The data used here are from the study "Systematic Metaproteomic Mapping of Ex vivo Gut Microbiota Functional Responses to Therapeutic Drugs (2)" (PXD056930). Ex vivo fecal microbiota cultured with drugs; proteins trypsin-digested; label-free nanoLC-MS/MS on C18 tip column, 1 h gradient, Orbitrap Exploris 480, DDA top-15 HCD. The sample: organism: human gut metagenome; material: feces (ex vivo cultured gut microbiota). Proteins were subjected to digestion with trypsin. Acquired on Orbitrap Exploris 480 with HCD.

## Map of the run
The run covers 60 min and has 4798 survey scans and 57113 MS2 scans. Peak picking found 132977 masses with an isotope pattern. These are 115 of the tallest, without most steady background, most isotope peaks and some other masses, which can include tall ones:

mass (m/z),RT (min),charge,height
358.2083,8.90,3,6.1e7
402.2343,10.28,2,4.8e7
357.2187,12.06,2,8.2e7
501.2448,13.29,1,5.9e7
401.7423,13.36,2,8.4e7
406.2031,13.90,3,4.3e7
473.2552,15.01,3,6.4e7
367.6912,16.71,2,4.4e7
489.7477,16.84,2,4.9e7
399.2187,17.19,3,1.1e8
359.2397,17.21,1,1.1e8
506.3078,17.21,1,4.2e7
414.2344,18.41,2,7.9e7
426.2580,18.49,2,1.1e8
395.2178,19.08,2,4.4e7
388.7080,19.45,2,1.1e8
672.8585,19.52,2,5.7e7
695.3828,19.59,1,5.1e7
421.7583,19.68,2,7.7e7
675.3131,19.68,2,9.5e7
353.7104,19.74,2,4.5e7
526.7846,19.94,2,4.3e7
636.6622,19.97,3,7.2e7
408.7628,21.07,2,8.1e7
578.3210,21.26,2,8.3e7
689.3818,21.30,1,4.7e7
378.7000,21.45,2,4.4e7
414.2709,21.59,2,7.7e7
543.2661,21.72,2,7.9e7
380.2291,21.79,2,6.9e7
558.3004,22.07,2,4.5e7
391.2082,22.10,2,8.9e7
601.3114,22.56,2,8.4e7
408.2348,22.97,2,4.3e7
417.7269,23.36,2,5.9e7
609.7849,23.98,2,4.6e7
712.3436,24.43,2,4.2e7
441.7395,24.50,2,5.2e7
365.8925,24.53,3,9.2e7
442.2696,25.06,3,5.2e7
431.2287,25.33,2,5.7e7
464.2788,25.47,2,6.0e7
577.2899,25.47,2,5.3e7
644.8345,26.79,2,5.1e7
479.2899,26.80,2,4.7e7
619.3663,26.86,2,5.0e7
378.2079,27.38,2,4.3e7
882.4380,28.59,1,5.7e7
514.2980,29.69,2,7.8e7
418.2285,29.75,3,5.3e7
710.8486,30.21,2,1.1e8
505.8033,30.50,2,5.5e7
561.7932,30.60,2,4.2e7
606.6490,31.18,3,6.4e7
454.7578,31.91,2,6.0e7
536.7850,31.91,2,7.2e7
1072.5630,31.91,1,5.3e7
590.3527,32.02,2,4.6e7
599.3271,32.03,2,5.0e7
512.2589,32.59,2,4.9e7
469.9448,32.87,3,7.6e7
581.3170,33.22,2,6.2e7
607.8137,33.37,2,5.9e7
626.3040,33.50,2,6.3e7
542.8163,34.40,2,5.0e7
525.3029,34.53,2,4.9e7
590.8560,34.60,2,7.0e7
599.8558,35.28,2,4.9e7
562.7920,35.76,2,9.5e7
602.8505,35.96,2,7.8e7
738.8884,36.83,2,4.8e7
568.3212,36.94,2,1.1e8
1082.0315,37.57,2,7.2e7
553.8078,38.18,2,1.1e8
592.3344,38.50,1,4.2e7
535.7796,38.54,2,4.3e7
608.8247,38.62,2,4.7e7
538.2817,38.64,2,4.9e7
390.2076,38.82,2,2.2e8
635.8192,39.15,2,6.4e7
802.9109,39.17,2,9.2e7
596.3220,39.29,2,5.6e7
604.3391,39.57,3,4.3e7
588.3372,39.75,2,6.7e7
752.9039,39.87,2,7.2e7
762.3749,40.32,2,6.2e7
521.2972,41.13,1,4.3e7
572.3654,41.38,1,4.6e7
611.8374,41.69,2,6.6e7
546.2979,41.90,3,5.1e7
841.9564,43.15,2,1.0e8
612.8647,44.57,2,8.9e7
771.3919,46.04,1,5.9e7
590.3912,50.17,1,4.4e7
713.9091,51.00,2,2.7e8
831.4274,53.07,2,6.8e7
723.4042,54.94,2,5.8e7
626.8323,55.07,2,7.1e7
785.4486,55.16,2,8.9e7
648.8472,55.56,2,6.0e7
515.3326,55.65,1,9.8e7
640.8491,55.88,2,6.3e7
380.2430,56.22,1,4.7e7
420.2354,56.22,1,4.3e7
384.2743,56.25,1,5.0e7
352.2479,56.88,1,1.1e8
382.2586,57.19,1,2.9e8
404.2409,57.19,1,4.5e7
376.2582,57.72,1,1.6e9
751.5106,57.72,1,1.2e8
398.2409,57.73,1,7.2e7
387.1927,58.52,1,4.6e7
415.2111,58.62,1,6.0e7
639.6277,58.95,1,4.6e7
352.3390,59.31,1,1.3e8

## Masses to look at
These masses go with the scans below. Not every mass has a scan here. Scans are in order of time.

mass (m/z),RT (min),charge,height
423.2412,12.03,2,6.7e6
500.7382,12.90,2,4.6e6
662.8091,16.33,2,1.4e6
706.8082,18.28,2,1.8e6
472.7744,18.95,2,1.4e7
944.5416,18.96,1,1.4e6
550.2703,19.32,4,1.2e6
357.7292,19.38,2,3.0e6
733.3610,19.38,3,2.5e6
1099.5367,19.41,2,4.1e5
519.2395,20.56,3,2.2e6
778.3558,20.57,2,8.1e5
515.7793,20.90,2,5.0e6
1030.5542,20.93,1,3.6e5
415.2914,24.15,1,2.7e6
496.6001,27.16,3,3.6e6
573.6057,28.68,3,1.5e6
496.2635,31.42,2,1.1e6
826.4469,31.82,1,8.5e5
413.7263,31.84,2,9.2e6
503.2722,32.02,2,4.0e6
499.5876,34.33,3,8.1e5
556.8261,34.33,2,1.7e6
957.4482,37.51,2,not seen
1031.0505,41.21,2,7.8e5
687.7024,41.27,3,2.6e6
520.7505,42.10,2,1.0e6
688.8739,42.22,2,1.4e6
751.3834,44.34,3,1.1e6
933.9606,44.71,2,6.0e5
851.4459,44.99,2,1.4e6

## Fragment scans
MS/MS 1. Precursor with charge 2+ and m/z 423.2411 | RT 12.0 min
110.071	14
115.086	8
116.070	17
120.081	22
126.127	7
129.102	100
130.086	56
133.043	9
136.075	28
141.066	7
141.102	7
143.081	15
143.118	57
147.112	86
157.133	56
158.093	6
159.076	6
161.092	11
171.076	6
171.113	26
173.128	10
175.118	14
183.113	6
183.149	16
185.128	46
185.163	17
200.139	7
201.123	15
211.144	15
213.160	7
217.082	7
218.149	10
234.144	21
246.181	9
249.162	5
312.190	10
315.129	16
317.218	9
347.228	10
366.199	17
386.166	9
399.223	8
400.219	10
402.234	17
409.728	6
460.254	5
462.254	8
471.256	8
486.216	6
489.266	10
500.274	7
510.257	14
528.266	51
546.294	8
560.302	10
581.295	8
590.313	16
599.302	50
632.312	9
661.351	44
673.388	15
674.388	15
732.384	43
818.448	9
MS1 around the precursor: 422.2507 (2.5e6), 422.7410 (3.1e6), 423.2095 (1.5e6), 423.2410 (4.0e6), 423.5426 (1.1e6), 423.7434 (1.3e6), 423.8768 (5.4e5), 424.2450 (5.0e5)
Putative peptide: IAAGADISK (98%)
Peak identities: {"y1": 147.112, "y2": 234.144, "y3": 347.228, "y4": 462.254, "y6": 590.313, "y7": 661.351, "y8": 732.384, "b2": 185.128, "y1-H2O": 129.102, "y1-NH3": 130.086, "a2": 157.133, "int. AGAD": 315.129}

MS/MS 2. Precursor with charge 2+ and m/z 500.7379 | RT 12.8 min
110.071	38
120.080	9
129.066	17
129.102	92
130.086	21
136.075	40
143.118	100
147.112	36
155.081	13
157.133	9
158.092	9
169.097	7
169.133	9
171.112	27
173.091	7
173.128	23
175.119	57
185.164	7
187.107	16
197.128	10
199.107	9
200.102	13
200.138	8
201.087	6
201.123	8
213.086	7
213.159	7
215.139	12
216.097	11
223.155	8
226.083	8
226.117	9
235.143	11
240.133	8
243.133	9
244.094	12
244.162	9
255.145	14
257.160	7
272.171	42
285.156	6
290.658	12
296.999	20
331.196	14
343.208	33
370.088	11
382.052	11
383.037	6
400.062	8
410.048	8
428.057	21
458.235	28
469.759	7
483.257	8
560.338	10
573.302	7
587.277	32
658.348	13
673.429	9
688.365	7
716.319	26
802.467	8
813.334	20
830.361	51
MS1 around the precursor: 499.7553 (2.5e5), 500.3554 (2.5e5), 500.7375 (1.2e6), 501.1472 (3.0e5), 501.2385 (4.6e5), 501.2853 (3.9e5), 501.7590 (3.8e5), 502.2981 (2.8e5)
Putative peptide: GLNEEDAPR (99%)
Peak identities: {"y1": 175.119, "y2": 272.171, "y3": 343.208, "y4": 458.235, "y5": 587.277, "y6": 716.319, "y7": 830.361, "b2": 171.112, "b3": 285.156, "y1-NH3": 158.092, "y2-NH3": 255.145, "y7-NH3": 813.334, "a2": 143.118, "a3": 257.160}

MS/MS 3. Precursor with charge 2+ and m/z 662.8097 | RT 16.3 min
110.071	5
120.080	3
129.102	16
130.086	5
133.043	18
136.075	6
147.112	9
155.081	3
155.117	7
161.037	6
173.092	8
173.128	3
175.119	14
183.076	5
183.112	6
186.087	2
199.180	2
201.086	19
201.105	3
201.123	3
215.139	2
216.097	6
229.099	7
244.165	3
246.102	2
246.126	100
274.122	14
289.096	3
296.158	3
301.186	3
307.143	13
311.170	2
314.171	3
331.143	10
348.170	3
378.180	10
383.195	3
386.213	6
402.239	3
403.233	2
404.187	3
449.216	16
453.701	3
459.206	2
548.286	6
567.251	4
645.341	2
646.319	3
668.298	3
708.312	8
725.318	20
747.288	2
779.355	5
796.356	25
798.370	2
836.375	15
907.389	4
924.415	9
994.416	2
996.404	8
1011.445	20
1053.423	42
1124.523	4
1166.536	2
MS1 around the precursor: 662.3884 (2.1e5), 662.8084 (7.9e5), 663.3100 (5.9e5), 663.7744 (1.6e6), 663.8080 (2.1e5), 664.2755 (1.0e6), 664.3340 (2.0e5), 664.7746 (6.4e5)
Putative peptide: EALSQAGTYNDR (99%)
Peak identities: {"y1": 175.119, "y3": 404.187, "y4": 567.251, "y5": 668.298, "y6": 725.318, "y7": 796.356, "y8": 924.415, "y9": 1011.445, "y10": 1124.523, "b2": 201.086, "b3": 314.171, "y8-NH3": 907.389, "y8-H2O^2": 453.701, "y9-NH3": 994.416, "b2-H2O": 183.076, "b3-H2O": 296.158, "b4-H2O": 383.195, "a2": 173.092, "imm Y": 136.075}

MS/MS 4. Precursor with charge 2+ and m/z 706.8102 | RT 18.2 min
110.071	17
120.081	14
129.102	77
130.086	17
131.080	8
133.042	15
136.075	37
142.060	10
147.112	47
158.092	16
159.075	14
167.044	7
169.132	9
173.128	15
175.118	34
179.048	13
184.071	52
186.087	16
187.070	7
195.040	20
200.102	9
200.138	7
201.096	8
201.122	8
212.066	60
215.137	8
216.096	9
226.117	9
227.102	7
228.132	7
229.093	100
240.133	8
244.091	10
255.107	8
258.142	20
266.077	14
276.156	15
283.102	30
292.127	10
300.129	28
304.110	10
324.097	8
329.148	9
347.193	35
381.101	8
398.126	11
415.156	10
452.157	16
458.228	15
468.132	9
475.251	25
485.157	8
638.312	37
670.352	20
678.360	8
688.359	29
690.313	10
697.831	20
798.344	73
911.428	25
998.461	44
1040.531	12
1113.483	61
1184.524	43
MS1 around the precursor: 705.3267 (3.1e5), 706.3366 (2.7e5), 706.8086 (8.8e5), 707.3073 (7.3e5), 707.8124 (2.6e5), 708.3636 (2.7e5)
Putative peptide: NNADSLC(cam)YQAEK (99%)
Peak identities: {"y1": 147.112, "y2": 276.156, "y3": 347.193, "y4": 475.251, "y5": 638.312, "y6": 798.344, "y7": 911.428, "y8": 998.461, "y9": 1113.483, "y10": 1184.524, "b2": 229.093, "b3": 300.129, "b4": 415.156, "y1-H2O": 129.102, "y1-NH3": 130.086, "y2-H2O": 258.142, "y4-NH3": 458.228, "b2-NH3": 212.066, "b3-NH3": 283.102, "b4-NH3": 398.126, "b5-NH3": 485.157, "a2": 201.096, "int. NA-CO": 158.092, "int. AD-CO": 159.075, "int. SL-CO": 173.128, "int. NA": 186.087, "int. AD": 187.070, "int. QA": 200.102, "int. SL": 201.122, "int. YQ": 292.127, "int. C(cam)YQ": 452.157, "imm C(cam)": 133.042, "imm Y": 136.075}

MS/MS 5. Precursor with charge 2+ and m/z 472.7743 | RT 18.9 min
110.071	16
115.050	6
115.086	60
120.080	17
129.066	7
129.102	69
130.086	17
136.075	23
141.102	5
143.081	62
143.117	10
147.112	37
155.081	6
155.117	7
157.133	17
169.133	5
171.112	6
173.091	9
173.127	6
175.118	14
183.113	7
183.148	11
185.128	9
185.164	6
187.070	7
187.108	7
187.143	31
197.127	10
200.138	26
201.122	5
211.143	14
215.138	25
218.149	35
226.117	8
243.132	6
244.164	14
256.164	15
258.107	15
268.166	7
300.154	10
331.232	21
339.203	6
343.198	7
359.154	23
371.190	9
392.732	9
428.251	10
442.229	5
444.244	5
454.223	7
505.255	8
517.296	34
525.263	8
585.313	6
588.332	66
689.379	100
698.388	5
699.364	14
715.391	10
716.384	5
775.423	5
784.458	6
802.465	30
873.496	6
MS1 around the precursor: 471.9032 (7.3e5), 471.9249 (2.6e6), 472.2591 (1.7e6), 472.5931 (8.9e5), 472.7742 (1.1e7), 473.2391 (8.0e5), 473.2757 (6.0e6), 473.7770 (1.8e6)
Putative peptide: AALTAGEIAK (99%)
Peak identities: {"y1": 147.112, "y2": 218.149, "y3": 331.232, "y5": 517.296, "y6": 588.332, "y7": 689.379, "y8": 802.465, "y9": 873.496, "b2": 143.081, "b3": 256.164, "b5": 428.251, "y1-H2O": 129.102, "y1-NH3": 130.086, "y2-H2O": 200.138, "y2-NH3": 201.122, "y8-H2O": 784.458, "y8-H2O^2": 392.732, "b4-H2O": 339.203, "a2": 115.086, "int. AG": 129.066, "int. TA-H2O": 155.081, "int. AL-CO": 157.133, "int. TA": 173.091, "int. AL": 185.128, "int. GE": 187.070, "int. LT-CO": 187.143, "int. LT-H2O": 197.127, "int. LT": 215.138, "int. EI": 243.132, "int. AGE": 258.107, "int. GEI": 300.154, "int. LTAG": 343.198, "int. TAGE": 359.154, "int. AGEI": 371.190}

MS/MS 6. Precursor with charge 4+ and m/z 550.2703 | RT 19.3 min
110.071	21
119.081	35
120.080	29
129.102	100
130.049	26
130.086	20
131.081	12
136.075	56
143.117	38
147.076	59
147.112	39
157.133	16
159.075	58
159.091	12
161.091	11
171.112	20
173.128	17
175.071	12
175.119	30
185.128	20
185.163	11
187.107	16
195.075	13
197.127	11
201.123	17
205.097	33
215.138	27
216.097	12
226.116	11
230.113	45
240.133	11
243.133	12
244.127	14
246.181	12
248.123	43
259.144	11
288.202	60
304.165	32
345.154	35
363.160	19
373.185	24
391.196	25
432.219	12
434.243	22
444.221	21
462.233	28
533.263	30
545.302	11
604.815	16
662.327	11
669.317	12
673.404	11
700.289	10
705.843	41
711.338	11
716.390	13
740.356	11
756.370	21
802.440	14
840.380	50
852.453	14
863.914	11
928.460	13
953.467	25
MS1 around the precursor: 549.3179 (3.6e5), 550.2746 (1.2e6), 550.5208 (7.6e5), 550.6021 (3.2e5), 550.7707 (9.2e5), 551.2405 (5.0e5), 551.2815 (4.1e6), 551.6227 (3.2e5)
Putative peptide: TQIENTTSDYDKEKLQER (99%)
Peak identities: {"y1": 175.119, "y2": 304.165, "y3": 432.219, "y4": 545.302, "y5": 673.404, "y6": 802.440, "y9^2": 604.815, "y10^2": 662.327, "y11^2": 705.843, "y12^2": 756.370, "y14^2": 863.914, "b2": 230.113, "b6-H2O": 669.317, "imm Y": 136.075}

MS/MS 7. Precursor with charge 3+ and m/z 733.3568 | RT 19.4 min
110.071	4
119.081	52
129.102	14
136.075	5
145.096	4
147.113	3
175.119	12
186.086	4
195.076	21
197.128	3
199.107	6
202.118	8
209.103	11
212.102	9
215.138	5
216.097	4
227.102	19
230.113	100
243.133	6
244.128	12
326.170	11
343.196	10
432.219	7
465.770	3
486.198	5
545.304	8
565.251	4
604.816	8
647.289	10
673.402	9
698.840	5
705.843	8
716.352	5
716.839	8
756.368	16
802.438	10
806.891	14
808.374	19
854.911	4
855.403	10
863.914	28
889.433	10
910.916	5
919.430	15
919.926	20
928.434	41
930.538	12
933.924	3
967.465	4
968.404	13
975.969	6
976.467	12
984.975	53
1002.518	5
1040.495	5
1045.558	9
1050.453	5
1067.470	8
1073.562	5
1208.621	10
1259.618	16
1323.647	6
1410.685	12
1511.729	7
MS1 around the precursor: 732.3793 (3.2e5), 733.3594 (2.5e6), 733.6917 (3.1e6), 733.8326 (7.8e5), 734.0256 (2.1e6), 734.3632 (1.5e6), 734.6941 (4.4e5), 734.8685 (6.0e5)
Same neutral mass as scan 6, at another charge and at about the same time. Shared peaks include scan 6's y3, y4, y5, y6, y9^2, y11^2, y12^2 and y14^2.
Putative peptide: TQIENTTSDYDKEKLQER (99%)
Peak identities: {"y1": 175.119, "y3": 432.219, "y4": 545.304, "y5": 673.402, "y6": 802.438, "y7": 930.538, "y7^2": 465.770, "y8": 1045.558, "y9": 1208.621, "y9^2": 604.816, "y10": 1323.647, "y11": 1410.685, "y11^2": 705.843, "y12": 1511.729, "y12^2": 756.368, "y13^2": 806.891, "y14^2": 863.914, "y15^2": 928.434, "y16^2": 984.975, "b2": 230.113, "b3": 343.196, "y14-H2O^2": 854.911, "y14-NH3^2": 855.403, "y15-H2O^2": 919.430, "y15-NH3^2": 919.926, "y16-H2O^2": 975.969, "y16-NH3^2": 976.467, "y17-NH3^2": 1040.495, "b2-H2O": 212.102, "b3-NH3": 326.170, "a2": 202.118, "int. IE-CO": 215.138, "int. NT": 216.097, "int. IE": 243.133, "int. DK": 244.128, "imm Y": 136.075}

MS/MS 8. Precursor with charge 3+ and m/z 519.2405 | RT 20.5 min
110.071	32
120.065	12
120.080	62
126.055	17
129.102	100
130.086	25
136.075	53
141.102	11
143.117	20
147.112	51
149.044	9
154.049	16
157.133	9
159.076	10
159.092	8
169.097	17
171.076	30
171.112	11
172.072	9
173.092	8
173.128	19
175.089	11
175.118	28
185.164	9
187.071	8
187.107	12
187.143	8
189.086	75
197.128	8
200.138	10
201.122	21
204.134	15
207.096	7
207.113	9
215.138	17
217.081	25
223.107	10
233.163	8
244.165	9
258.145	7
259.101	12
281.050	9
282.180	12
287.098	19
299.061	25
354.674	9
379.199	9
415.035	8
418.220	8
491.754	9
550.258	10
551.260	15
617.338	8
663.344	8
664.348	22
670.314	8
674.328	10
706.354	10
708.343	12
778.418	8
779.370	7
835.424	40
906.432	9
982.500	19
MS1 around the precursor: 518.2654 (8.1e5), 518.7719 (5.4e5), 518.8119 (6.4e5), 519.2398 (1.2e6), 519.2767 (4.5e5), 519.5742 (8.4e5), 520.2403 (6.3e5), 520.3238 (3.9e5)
Putative peptide: SEGNDAFGGDKVTMK (90%)
Peak identities: {"y1": 147.112, "y3": 379.199, "y7": 778.418, "y8": 835.424, "y8^2": 418.220, "y9": 982.500, "y9^2": 491.754, "y13^2": 670.314, "b2": 217.081, "y1-H2O": 129.102, "y1-NH3": 130.086, "a2": 189.086, "int. GND": 287.098, "imm F": 120.080}

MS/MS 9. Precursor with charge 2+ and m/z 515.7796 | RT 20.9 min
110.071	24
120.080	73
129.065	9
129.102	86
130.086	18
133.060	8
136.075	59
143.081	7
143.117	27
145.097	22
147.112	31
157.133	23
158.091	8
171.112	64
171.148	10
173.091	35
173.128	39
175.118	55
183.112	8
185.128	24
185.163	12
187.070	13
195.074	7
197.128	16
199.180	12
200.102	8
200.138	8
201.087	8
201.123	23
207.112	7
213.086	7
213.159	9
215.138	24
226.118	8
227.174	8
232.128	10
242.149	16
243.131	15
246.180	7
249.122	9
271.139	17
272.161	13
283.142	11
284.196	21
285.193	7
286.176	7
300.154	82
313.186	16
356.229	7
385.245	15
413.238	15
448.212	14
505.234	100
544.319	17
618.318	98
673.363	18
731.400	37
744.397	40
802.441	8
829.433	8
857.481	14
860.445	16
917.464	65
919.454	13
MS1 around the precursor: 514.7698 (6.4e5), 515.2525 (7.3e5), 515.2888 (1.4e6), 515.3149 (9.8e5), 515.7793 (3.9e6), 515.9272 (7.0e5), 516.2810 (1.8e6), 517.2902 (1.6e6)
Putative peptide: IGEIIGGSER (99%)
Peak identities: {"y1": 175.118, "y4": 448.212, "y5": 505.234, "y6": 618.318, "y7": 731.400, "y8": 860.445, "y9": 917.464, "b2": 171.112, "b3": 300.154, "b4": 413.238, "y1-NH3": 158.091, "a2": 143.117, "a3": 272.161, "a4": 385.245, "int. IIG": 284.196}

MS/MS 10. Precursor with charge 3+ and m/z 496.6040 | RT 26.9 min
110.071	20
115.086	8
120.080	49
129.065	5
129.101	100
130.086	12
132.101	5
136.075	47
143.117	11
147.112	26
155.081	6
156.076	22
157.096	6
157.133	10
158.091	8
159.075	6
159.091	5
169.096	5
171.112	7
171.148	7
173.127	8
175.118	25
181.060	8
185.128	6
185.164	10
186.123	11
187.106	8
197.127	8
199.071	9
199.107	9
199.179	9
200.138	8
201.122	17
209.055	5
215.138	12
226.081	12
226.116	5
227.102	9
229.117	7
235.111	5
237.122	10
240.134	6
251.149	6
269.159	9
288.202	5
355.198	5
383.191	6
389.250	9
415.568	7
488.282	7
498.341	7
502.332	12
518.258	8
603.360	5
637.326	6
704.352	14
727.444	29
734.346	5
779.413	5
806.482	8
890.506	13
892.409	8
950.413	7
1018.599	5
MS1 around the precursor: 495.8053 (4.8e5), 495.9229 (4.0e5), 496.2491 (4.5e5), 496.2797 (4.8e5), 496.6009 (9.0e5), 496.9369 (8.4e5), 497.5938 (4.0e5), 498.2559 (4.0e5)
Putative peptide: ENPEKYPQLTIR (90%)
Peak identities: {"y1": 175.118, "y2": 288.202, "y3": 389.250, "y4": 502.332, "y6": 727.444, "y7": 890.506, "y8": 1018.599, "y10^3": 415.568, "y1-NH3": 158.091, "y3-H2O^2": 186.123, "b2-H2O": 226.081, "int. PEK": 355.198, "int. PEKY": 518.258, "imm Y": 136.075}

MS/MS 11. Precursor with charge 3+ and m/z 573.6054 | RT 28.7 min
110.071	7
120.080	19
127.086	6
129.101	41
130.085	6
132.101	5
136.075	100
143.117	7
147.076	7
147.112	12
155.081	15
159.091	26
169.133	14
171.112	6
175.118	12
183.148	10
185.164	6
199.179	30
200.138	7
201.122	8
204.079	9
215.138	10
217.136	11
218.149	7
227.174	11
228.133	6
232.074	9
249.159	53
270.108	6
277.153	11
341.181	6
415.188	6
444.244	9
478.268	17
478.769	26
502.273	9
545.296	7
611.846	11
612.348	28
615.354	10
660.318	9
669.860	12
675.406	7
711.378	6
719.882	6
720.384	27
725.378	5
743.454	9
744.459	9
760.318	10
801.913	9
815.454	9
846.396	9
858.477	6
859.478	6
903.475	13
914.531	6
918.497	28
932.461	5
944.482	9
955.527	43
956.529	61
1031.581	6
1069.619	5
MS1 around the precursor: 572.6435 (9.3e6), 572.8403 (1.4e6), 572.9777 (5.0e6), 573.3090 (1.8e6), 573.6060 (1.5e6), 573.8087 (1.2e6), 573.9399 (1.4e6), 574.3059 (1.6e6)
Putative peptide: ATHYTEGIWDTPEAK (98%)
Peak identities: {"y1": 147.112, "y2": 218.149, "y4": 444.244, "y5": 545.296, "y6": 660.318, "y7": 846.396, "b7": 760.318, "y1-H2O": 129.101, "y1-NH3": 130.085, "y2-H2O": 200.138, "y2-NH3": 201.122, "y7-NH3^2": 415.188, "b2-H2O": 155.081, "imm H": 110.071, "imm Y": 136.075, "imm W": 159.091}

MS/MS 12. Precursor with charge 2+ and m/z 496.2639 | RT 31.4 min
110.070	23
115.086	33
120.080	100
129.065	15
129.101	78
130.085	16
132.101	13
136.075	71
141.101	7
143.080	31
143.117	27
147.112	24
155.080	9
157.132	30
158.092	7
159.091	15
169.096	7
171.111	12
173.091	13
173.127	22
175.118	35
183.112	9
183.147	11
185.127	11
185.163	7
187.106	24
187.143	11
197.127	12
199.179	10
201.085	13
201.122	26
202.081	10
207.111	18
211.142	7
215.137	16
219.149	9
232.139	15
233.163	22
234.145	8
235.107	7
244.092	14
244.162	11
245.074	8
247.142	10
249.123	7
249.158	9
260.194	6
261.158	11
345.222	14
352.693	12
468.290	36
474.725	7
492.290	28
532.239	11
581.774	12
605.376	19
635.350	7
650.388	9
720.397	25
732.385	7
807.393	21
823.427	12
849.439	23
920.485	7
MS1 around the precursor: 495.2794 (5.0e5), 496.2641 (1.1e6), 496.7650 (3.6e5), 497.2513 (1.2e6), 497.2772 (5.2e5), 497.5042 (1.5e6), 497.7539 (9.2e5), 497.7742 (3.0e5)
Putative peptide: AAEDLFIGR (99%)
Peak identities: {"y1": 175.118, "y2": 232.139, "y3": 345.222, "y4": 492.290, "y5": 605.376, "y6": 720.397, "y7": 849.439, "y8": 920.485, "b2": 143.080, "y1-NH3": 158.092, "a2": 115.086, "imm F": 120.080}

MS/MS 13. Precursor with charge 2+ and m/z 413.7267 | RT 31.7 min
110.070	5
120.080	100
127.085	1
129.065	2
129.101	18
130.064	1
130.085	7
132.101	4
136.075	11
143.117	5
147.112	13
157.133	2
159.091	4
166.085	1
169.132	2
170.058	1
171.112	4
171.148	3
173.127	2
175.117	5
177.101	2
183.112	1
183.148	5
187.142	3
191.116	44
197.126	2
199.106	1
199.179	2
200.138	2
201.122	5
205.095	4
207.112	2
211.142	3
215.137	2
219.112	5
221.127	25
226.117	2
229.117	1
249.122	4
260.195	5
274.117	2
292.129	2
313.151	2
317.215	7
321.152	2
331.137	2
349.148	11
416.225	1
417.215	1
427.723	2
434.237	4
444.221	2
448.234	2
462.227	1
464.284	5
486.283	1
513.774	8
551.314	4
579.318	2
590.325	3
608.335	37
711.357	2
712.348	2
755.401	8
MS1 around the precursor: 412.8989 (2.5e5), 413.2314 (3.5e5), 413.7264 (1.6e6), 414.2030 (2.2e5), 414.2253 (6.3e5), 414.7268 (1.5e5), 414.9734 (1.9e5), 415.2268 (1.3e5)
Putative peptide: AFGSFGIK (99%)
Peak identities: {"y1": 147.112, "y2": 260.195, "y3": 317.215, "y4": 464.284, "y5": 551.314, "y6": 608.335, "y7": 755.401, "b2": 219.112, "y1-H2O": 129.101, "y1-NH3": 130.085, "y6-H2O": 590.325, "a2": 191.116, "int. GI-CO": 143.117, "int. GI": 171.112, "int. FG-CO": 177.101, "int. FG": 205.095, "int. FGS-H2O": 274.117, "int. FGS": 292.129, "int. GSFG": 349.148, "imm F": 120.080}

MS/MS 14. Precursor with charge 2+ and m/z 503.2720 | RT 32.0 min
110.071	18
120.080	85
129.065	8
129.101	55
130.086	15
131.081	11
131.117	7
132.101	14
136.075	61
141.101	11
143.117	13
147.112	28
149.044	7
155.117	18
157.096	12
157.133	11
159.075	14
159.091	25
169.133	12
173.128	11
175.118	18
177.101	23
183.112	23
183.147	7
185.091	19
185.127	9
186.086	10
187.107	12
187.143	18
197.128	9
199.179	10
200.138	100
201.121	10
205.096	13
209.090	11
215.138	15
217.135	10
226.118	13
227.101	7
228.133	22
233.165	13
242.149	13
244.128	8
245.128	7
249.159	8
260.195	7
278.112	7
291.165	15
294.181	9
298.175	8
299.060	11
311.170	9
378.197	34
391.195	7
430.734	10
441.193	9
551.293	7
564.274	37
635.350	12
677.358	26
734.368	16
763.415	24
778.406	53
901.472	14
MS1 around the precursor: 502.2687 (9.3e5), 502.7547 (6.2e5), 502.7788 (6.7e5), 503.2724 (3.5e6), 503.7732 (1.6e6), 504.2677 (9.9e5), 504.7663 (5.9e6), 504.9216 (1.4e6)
Putative peptide: NLTLWSGSK (99%)
Peak identities: {"y1": 147.112, "y3": 291.165, "y4": 378.197, "y5": 564.274, "y6": 677.358, "y7": 778.406, "b2": 228.133, "y1-H2O": 129.101, "y1-NH3": 130.086, "b3-H2O": 311.170, "a2": 200.138, "imm W": 159.091}

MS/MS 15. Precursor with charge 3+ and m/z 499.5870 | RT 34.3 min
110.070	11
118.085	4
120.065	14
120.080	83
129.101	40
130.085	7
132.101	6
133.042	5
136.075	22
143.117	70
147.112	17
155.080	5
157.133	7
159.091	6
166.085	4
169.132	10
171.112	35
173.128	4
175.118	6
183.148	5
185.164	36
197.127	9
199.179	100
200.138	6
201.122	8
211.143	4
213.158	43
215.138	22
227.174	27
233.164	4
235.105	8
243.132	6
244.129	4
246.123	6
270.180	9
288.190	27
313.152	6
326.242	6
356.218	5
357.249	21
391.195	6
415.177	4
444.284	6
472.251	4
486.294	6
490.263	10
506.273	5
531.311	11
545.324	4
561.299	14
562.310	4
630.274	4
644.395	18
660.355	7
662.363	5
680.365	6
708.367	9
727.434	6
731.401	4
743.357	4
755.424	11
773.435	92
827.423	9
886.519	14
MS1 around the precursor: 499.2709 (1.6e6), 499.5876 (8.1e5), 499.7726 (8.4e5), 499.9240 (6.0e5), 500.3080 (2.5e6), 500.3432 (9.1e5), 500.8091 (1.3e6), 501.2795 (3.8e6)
Putative peptide: LVC(cam)GPVQIC(cam)WHK (45%)
Peak identities: {"y1": 147.112, "y4": 630.274, "y5": 743.357, "b2": 213.158, "y1-H2O": 129.101, "y1-NH3": 130.085, "a2": 185.164, "imm H": 110.070, "imm C(cam)": 133.042, "imm W": 159.091}

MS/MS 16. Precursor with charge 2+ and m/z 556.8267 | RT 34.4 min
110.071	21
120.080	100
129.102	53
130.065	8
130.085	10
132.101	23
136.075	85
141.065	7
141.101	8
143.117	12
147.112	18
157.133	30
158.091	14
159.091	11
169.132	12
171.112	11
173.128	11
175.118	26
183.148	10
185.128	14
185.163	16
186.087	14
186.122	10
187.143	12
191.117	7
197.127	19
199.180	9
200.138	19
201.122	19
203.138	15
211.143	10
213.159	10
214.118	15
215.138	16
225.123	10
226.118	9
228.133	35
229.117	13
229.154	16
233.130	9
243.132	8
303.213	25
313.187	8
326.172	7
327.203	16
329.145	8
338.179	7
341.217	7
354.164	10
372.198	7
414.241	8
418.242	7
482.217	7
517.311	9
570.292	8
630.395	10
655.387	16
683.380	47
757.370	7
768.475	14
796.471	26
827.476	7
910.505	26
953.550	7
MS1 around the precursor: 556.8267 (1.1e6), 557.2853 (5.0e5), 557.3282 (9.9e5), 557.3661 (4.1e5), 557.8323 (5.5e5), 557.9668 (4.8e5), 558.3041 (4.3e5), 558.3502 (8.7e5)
Putative peptide: NTRPTIINAL (85%)
Peak identities: {"y1": 132.101, "y2": 203.138, "b3": 372.198, "b5": 570.292, "b6": 683.380, "b7": 796.471, "b8": 910.505, "y2-H2O": 185.128, "a6": 655.387}

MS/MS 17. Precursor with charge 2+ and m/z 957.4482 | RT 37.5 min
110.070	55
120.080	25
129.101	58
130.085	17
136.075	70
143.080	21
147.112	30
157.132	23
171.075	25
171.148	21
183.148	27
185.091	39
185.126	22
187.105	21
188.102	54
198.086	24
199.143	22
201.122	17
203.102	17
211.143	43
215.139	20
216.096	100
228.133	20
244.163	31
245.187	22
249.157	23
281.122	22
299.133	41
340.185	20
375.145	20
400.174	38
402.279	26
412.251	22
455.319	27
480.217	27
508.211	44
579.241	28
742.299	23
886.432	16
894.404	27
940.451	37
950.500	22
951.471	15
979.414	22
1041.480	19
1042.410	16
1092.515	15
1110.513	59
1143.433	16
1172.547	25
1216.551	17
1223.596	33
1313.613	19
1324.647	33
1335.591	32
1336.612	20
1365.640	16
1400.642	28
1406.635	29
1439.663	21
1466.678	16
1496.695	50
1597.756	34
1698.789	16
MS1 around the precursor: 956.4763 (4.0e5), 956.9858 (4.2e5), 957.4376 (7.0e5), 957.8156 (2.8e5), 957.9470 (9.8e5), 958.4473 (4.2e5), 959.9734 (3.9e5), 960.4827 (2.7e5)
Putative peptide: NTTTGDTLC(cam)DENHPIIL (99%)
Peak identities: {"y2": 245.187, "y4": 455.319, "y8": 950.500, "y9": 1110.513, "y10": 1223.596, "y11": 1324.647, "y12": 1439.663, "y13": 1496.695, "y14": 1597.756, "y15": 1698.789, "b2": 216.096, "y9-H2O": 1092.515, "b2-H2O": 198.086, "b3-H2O": 299.133, "b4-H2O": 400.174, "a2": 188.102, "imm H": 110.070}

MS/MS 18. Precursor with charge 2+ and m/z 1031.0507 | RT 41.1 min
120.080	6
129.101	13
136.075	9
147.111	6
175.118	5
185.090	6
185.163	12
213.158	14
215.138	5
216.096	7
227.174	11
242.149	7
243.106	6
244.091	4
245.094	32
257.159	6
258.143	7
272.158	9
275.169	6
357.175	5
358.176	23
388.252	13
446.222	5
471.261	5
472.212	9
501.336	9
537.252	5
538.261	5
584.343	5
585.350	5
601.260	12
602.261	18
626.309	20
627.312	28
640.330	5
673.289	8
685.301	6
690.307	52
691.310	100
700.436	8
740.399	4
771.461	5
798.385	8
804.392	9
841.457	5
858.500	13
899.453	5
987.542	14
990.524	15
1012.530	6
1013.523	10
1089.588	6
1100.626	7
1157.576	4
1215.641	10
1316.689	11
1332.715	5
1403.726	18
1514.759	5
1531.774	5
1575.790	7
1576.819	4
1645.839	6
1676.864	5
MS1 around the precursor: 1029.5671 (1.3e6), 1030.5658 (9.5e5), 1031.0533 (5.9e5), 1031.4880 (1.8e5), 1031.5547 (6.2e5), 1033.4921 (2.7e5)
Putative peptide: LVTTNQSTDLESAAQILQK selected as M+1 (99%)
Peak identities: {"y1": 147.111, "y2": 275.169, "y3": 388.252, "y4": 501.336, "y6": 700.436, "y7": 771.461, "y8": 858.500, "y9": 987.542, "y10": 1100.626, "y11": 1215.641, "y12": 1316.689, "y13": 1403.726, "y14": 1531.774, "y15": 1645.839, "b2": 213.158, "y1-H2O": 129.101, "y2-H2O": 257.159, "y2-NH3": 258.143, "y8-NH3": 841.457, "y14-NH3": 1514.759, "b6-NH3": 640.330, "a2": 185.163}

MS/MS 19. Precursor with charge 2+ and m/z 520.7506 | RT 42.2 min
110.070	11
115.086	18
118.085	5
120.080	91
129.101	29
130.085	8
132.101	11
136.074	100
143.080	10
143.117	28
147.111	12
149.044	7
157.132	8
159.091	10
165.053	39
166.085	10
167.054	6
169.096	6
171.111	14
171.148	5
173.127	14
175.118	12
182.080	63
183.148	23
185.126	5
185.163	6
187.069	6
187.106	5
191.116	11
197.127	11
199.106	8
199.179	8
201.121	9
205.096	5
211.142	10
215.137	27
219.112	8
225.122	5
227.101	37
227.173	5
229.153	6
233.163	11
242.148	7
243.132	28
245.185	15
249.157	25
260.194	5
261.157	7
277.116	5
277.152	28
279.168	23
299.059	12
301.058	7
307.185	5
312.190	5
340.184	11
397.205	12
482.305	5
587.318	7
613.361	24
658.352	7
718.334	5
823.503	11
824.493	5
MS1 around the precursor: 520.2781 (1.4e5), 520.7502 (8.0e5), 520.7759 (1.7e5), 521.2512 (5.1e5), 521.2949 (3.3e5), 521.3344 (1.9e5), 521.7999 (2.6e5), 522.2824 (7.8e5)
Putative peptide: not identified

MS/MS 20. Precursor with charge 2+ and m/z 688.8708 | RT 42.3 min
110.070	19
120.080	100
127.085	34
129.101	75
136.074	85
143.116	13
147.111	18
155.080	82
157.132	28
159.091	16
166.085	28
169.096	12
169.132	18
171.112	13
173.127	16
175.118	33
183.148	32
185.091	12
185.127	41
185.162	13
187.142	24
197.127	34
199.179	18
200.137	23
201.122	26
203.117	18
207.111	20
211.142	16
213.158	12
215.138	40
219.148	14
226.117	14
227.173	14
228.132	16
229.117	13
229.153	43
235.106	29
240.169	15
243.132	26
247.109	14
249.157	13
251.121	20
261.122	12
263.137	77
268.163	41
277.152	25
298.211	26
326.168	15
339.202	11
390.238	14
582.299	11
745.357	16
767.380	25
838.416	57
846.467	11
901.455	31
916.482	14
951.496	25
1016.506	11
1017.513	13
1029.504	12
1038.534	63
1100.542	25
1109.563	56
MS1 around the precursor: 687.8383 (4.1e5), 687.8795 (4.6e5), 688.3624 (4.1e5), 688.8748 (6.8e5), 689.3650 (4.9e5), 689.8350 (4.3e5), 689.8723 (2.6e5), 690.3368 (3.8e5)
Putative peptide: GPIASIAYQGLMR (99%)
Peak identities: {"y1": 175.118, "y6": 767.380, "y7": 838.416, "y8": 951.496, "y9": 1038.534, "y10": 1109.563, "b2": 155.080, "b3": 268.163, "b4": 339.202, "a2": 127.085, "a3": 240.169, "imm Y": 136.074}

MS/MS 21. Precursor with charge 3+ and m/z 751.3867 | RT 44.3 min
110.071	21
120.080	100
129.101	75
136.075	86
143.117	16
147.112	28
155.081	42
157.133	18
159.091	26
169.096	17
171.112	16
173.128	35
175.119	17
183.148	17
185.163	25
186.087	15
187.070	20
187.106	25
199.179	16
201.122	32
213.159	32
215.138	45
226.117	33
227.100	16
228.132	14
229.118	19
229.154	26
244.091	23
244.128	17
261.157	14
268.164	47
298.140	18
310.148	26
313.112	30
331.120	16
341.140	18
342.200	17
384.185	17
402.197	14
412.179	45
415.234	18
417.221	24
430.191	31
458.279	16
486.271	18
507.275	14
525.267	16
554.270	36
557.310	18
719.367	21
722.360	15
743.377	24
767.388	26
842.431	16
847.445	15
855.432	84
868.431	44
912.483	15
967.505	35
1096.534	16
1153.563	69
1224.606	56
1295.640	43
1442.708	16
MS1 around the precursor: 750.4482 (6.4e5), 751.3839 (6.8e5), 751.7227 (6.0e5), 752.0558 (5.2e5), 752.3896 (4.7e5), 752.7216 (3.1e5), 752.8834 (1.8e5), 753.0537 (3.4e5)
Putative peptide: ADGSVIPGLFAAGEVTGGVHGANR (99%)
Peak identities: {"y1": 175.119, "y4": 417.221, "y5": 554.270, "y8": 767.388, "y9": 868.431, "y10": 967.505, "y11": 1096.534, "y12": 1153.563, "y13": 1224.606, "y14": 1295.640, "y15": 1442.708, "y18^2": 855.432, "b2": 187.070, "b3": 244.091, "b4": 331.120, "b5": 430.191, "b4-H2O": 313.112, "b5-H2O": 412.179, "b6-H2O": 525.267, "a5": 402.197, "int. GL-CO": 143.117, "int. PG": 155.081, "int. SV-H2O": 169.096, "int. GL": 171.112, "int. VT-CO": 173.128, "int. VI-CO": 185.163, "int. AN": 186.087, "int. SV": 187.106, "int. VT": 201.122, "int. VI": 213.159, "int. GSV-H2O": 226.117, "int. EV": 229.118, "int. GSV": 244.128, "int. LF": 261.157, "int. IPG": 268.164, "int. PGLF": 415.234, "int. PGLFA": 486.271, "imm H": 110.071, "imm F": 120.080}

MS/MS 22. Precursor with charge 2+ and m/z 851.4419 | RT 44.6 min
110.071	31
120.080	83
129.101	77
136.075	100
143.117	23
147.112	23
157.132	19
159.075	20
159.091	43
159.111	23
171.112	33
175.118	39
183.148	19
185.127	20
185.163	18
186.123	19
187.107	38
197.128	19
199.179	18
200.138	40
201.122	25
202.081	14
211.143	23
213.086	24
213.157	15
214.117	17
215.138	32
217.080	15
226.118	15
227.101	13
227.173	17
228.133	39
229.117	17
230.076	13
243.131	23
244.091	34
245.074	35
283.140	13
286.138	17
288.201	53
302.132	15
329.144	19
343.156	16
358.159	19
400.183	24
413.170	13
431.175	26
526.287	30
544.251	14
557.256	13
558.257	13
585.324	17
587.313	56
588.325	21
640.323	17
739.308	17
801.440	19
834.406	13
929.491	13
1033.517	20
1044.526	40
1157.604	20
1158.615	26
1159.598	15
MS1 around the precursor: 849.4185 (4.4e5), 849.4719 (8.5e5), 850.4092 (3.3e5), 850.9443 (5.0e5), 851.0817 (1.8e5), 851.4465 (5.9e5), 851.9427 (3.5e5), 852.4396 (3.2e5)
Putative peptide: SVDELIDQTIPSDIR selected as M+1 (99%)
Peak identities: {"y1": 175.118, "y2": 288.201, "y5": 587.313, "y7": 801.440, "y8": 929.491, "y9": 1044.526, "y10": 1157.604, "b2": 187.107, "b3": 302.132, "b4": 431.175, "b5": 544.251, "b4-H2O": 413.170, "a2": 159.111, "int. DEL": 358.159, "y10 13C": 1158.615}

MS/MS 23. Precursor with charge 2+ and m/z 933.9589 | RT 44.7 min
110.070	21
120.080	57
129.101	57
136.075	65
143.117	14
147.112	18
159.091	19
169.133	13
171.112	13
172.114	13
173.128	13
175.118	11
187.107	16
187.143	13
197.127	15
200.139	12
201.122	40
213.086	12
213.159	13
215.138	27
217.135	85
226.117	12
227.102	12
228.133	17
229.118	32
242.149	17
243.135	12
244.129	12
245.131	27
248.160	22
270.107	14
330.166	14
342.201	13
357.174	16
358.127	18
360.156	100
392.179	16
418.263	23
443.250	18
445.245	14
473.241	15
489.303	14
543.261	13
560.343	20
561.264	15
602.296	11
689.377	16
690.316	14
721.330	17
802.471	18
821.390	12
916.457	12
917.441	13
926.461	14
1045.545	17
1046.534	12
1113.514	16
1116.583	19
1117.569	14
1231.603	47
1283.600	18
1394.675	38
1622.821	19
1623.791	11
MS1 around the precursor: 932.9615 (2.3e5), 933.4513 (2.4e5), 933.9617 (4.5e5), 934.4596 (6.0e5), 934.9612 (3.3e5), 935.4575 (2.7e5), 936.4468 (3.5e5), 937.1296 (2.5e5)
Putative peptide: MIDLYDANEIEAAGITK (99%)
Peak identities: {"y1": 147.112, "y2": 248.160, "y4": 418.263, "y5": 489.303, "y6": 560.343, "y7": 689.377, "y8": 802.471, "y10": 1045.545, "y11": 1116.583, "y12": 1231.603, "y13": 1394.675, "b2": 245.131, "b3": 360.156, "b4": 473.241, "y1-H2O": 129.101, "a2": 217.135, "a4": 445.245, "int. GI-CO": 143.117, "int. GI": 171.112, "int. IT-CO": 187.143, "int. IT-H2O": 197.127, "int. ID-CO": 201.122, "int. IT": 215.138, "int. ID": 229.118, "int. AGI": 242.149, "int. EI": 243.135, "int. IDL": 342.201, "int. NEI": 357.174, "int. DLY": 392.179, "imm Y": 136.075}

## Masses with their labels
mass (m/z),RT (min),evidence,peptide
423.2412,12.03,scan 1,IAAGADISK
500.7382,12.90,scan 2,GLNEEDAPR
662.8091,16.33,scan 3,EALSQAGTYNDR
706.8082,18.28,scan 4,NNADSLC(cam)YQAEK
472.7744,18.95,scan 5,AALTAGEIAK
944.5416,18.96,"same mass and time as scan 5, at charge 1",AALTAGEIAK
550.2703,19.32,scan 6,TQIENTTSDYDKEKLQER
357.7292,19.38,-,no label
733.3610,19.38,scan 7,TQIENTTSDYDKEKLQER
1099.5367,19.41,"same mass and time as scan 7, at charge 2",TQIENTTSDYDKEKLQER
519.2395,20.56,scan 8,SEGNDAFGGDKVTMK
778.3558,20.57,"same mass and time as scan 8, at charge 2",SEGNDAFGGDKVTMK
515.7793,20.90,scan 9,IGEIIGGSER
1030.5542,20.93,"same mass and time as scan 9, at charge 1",IGEIIGGSER
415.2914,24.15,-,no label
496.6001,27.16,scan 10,ENPEKYPQLTIR
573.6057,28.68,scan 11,ATHYTEGIWDTPEAK
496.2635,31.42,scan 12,AAEDLFIGR
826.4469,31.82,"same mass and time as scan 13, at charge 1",AFGSFGIK
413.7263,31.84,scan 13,AFGSFGIK
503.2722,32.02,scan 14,NLTLWSGSK
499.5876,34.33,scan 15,LVC(cam)GPVQIC(cam)WHK (only a guess)
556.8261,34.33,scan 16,NTRPTIINAL
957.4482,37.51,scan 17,NTTTGDTLC(cam)DENHPIIL
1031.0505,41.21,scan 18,LVTTNQSTDLESAAQILQK selected as M+1
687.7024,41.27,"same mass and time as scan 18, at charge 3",LVTTNQSTDLESAAQILQK selected as M+1
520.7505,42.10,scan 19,no label
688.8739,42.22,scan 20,GPIASIAYQGLMR
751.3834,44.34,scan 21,ADGSVIPGLFAAGEVTGGVHGANR
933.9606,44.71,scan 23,MIDLYDANEIEAAGITK
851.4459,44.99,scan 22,SVDELIDQTIPSDIR selected as M+1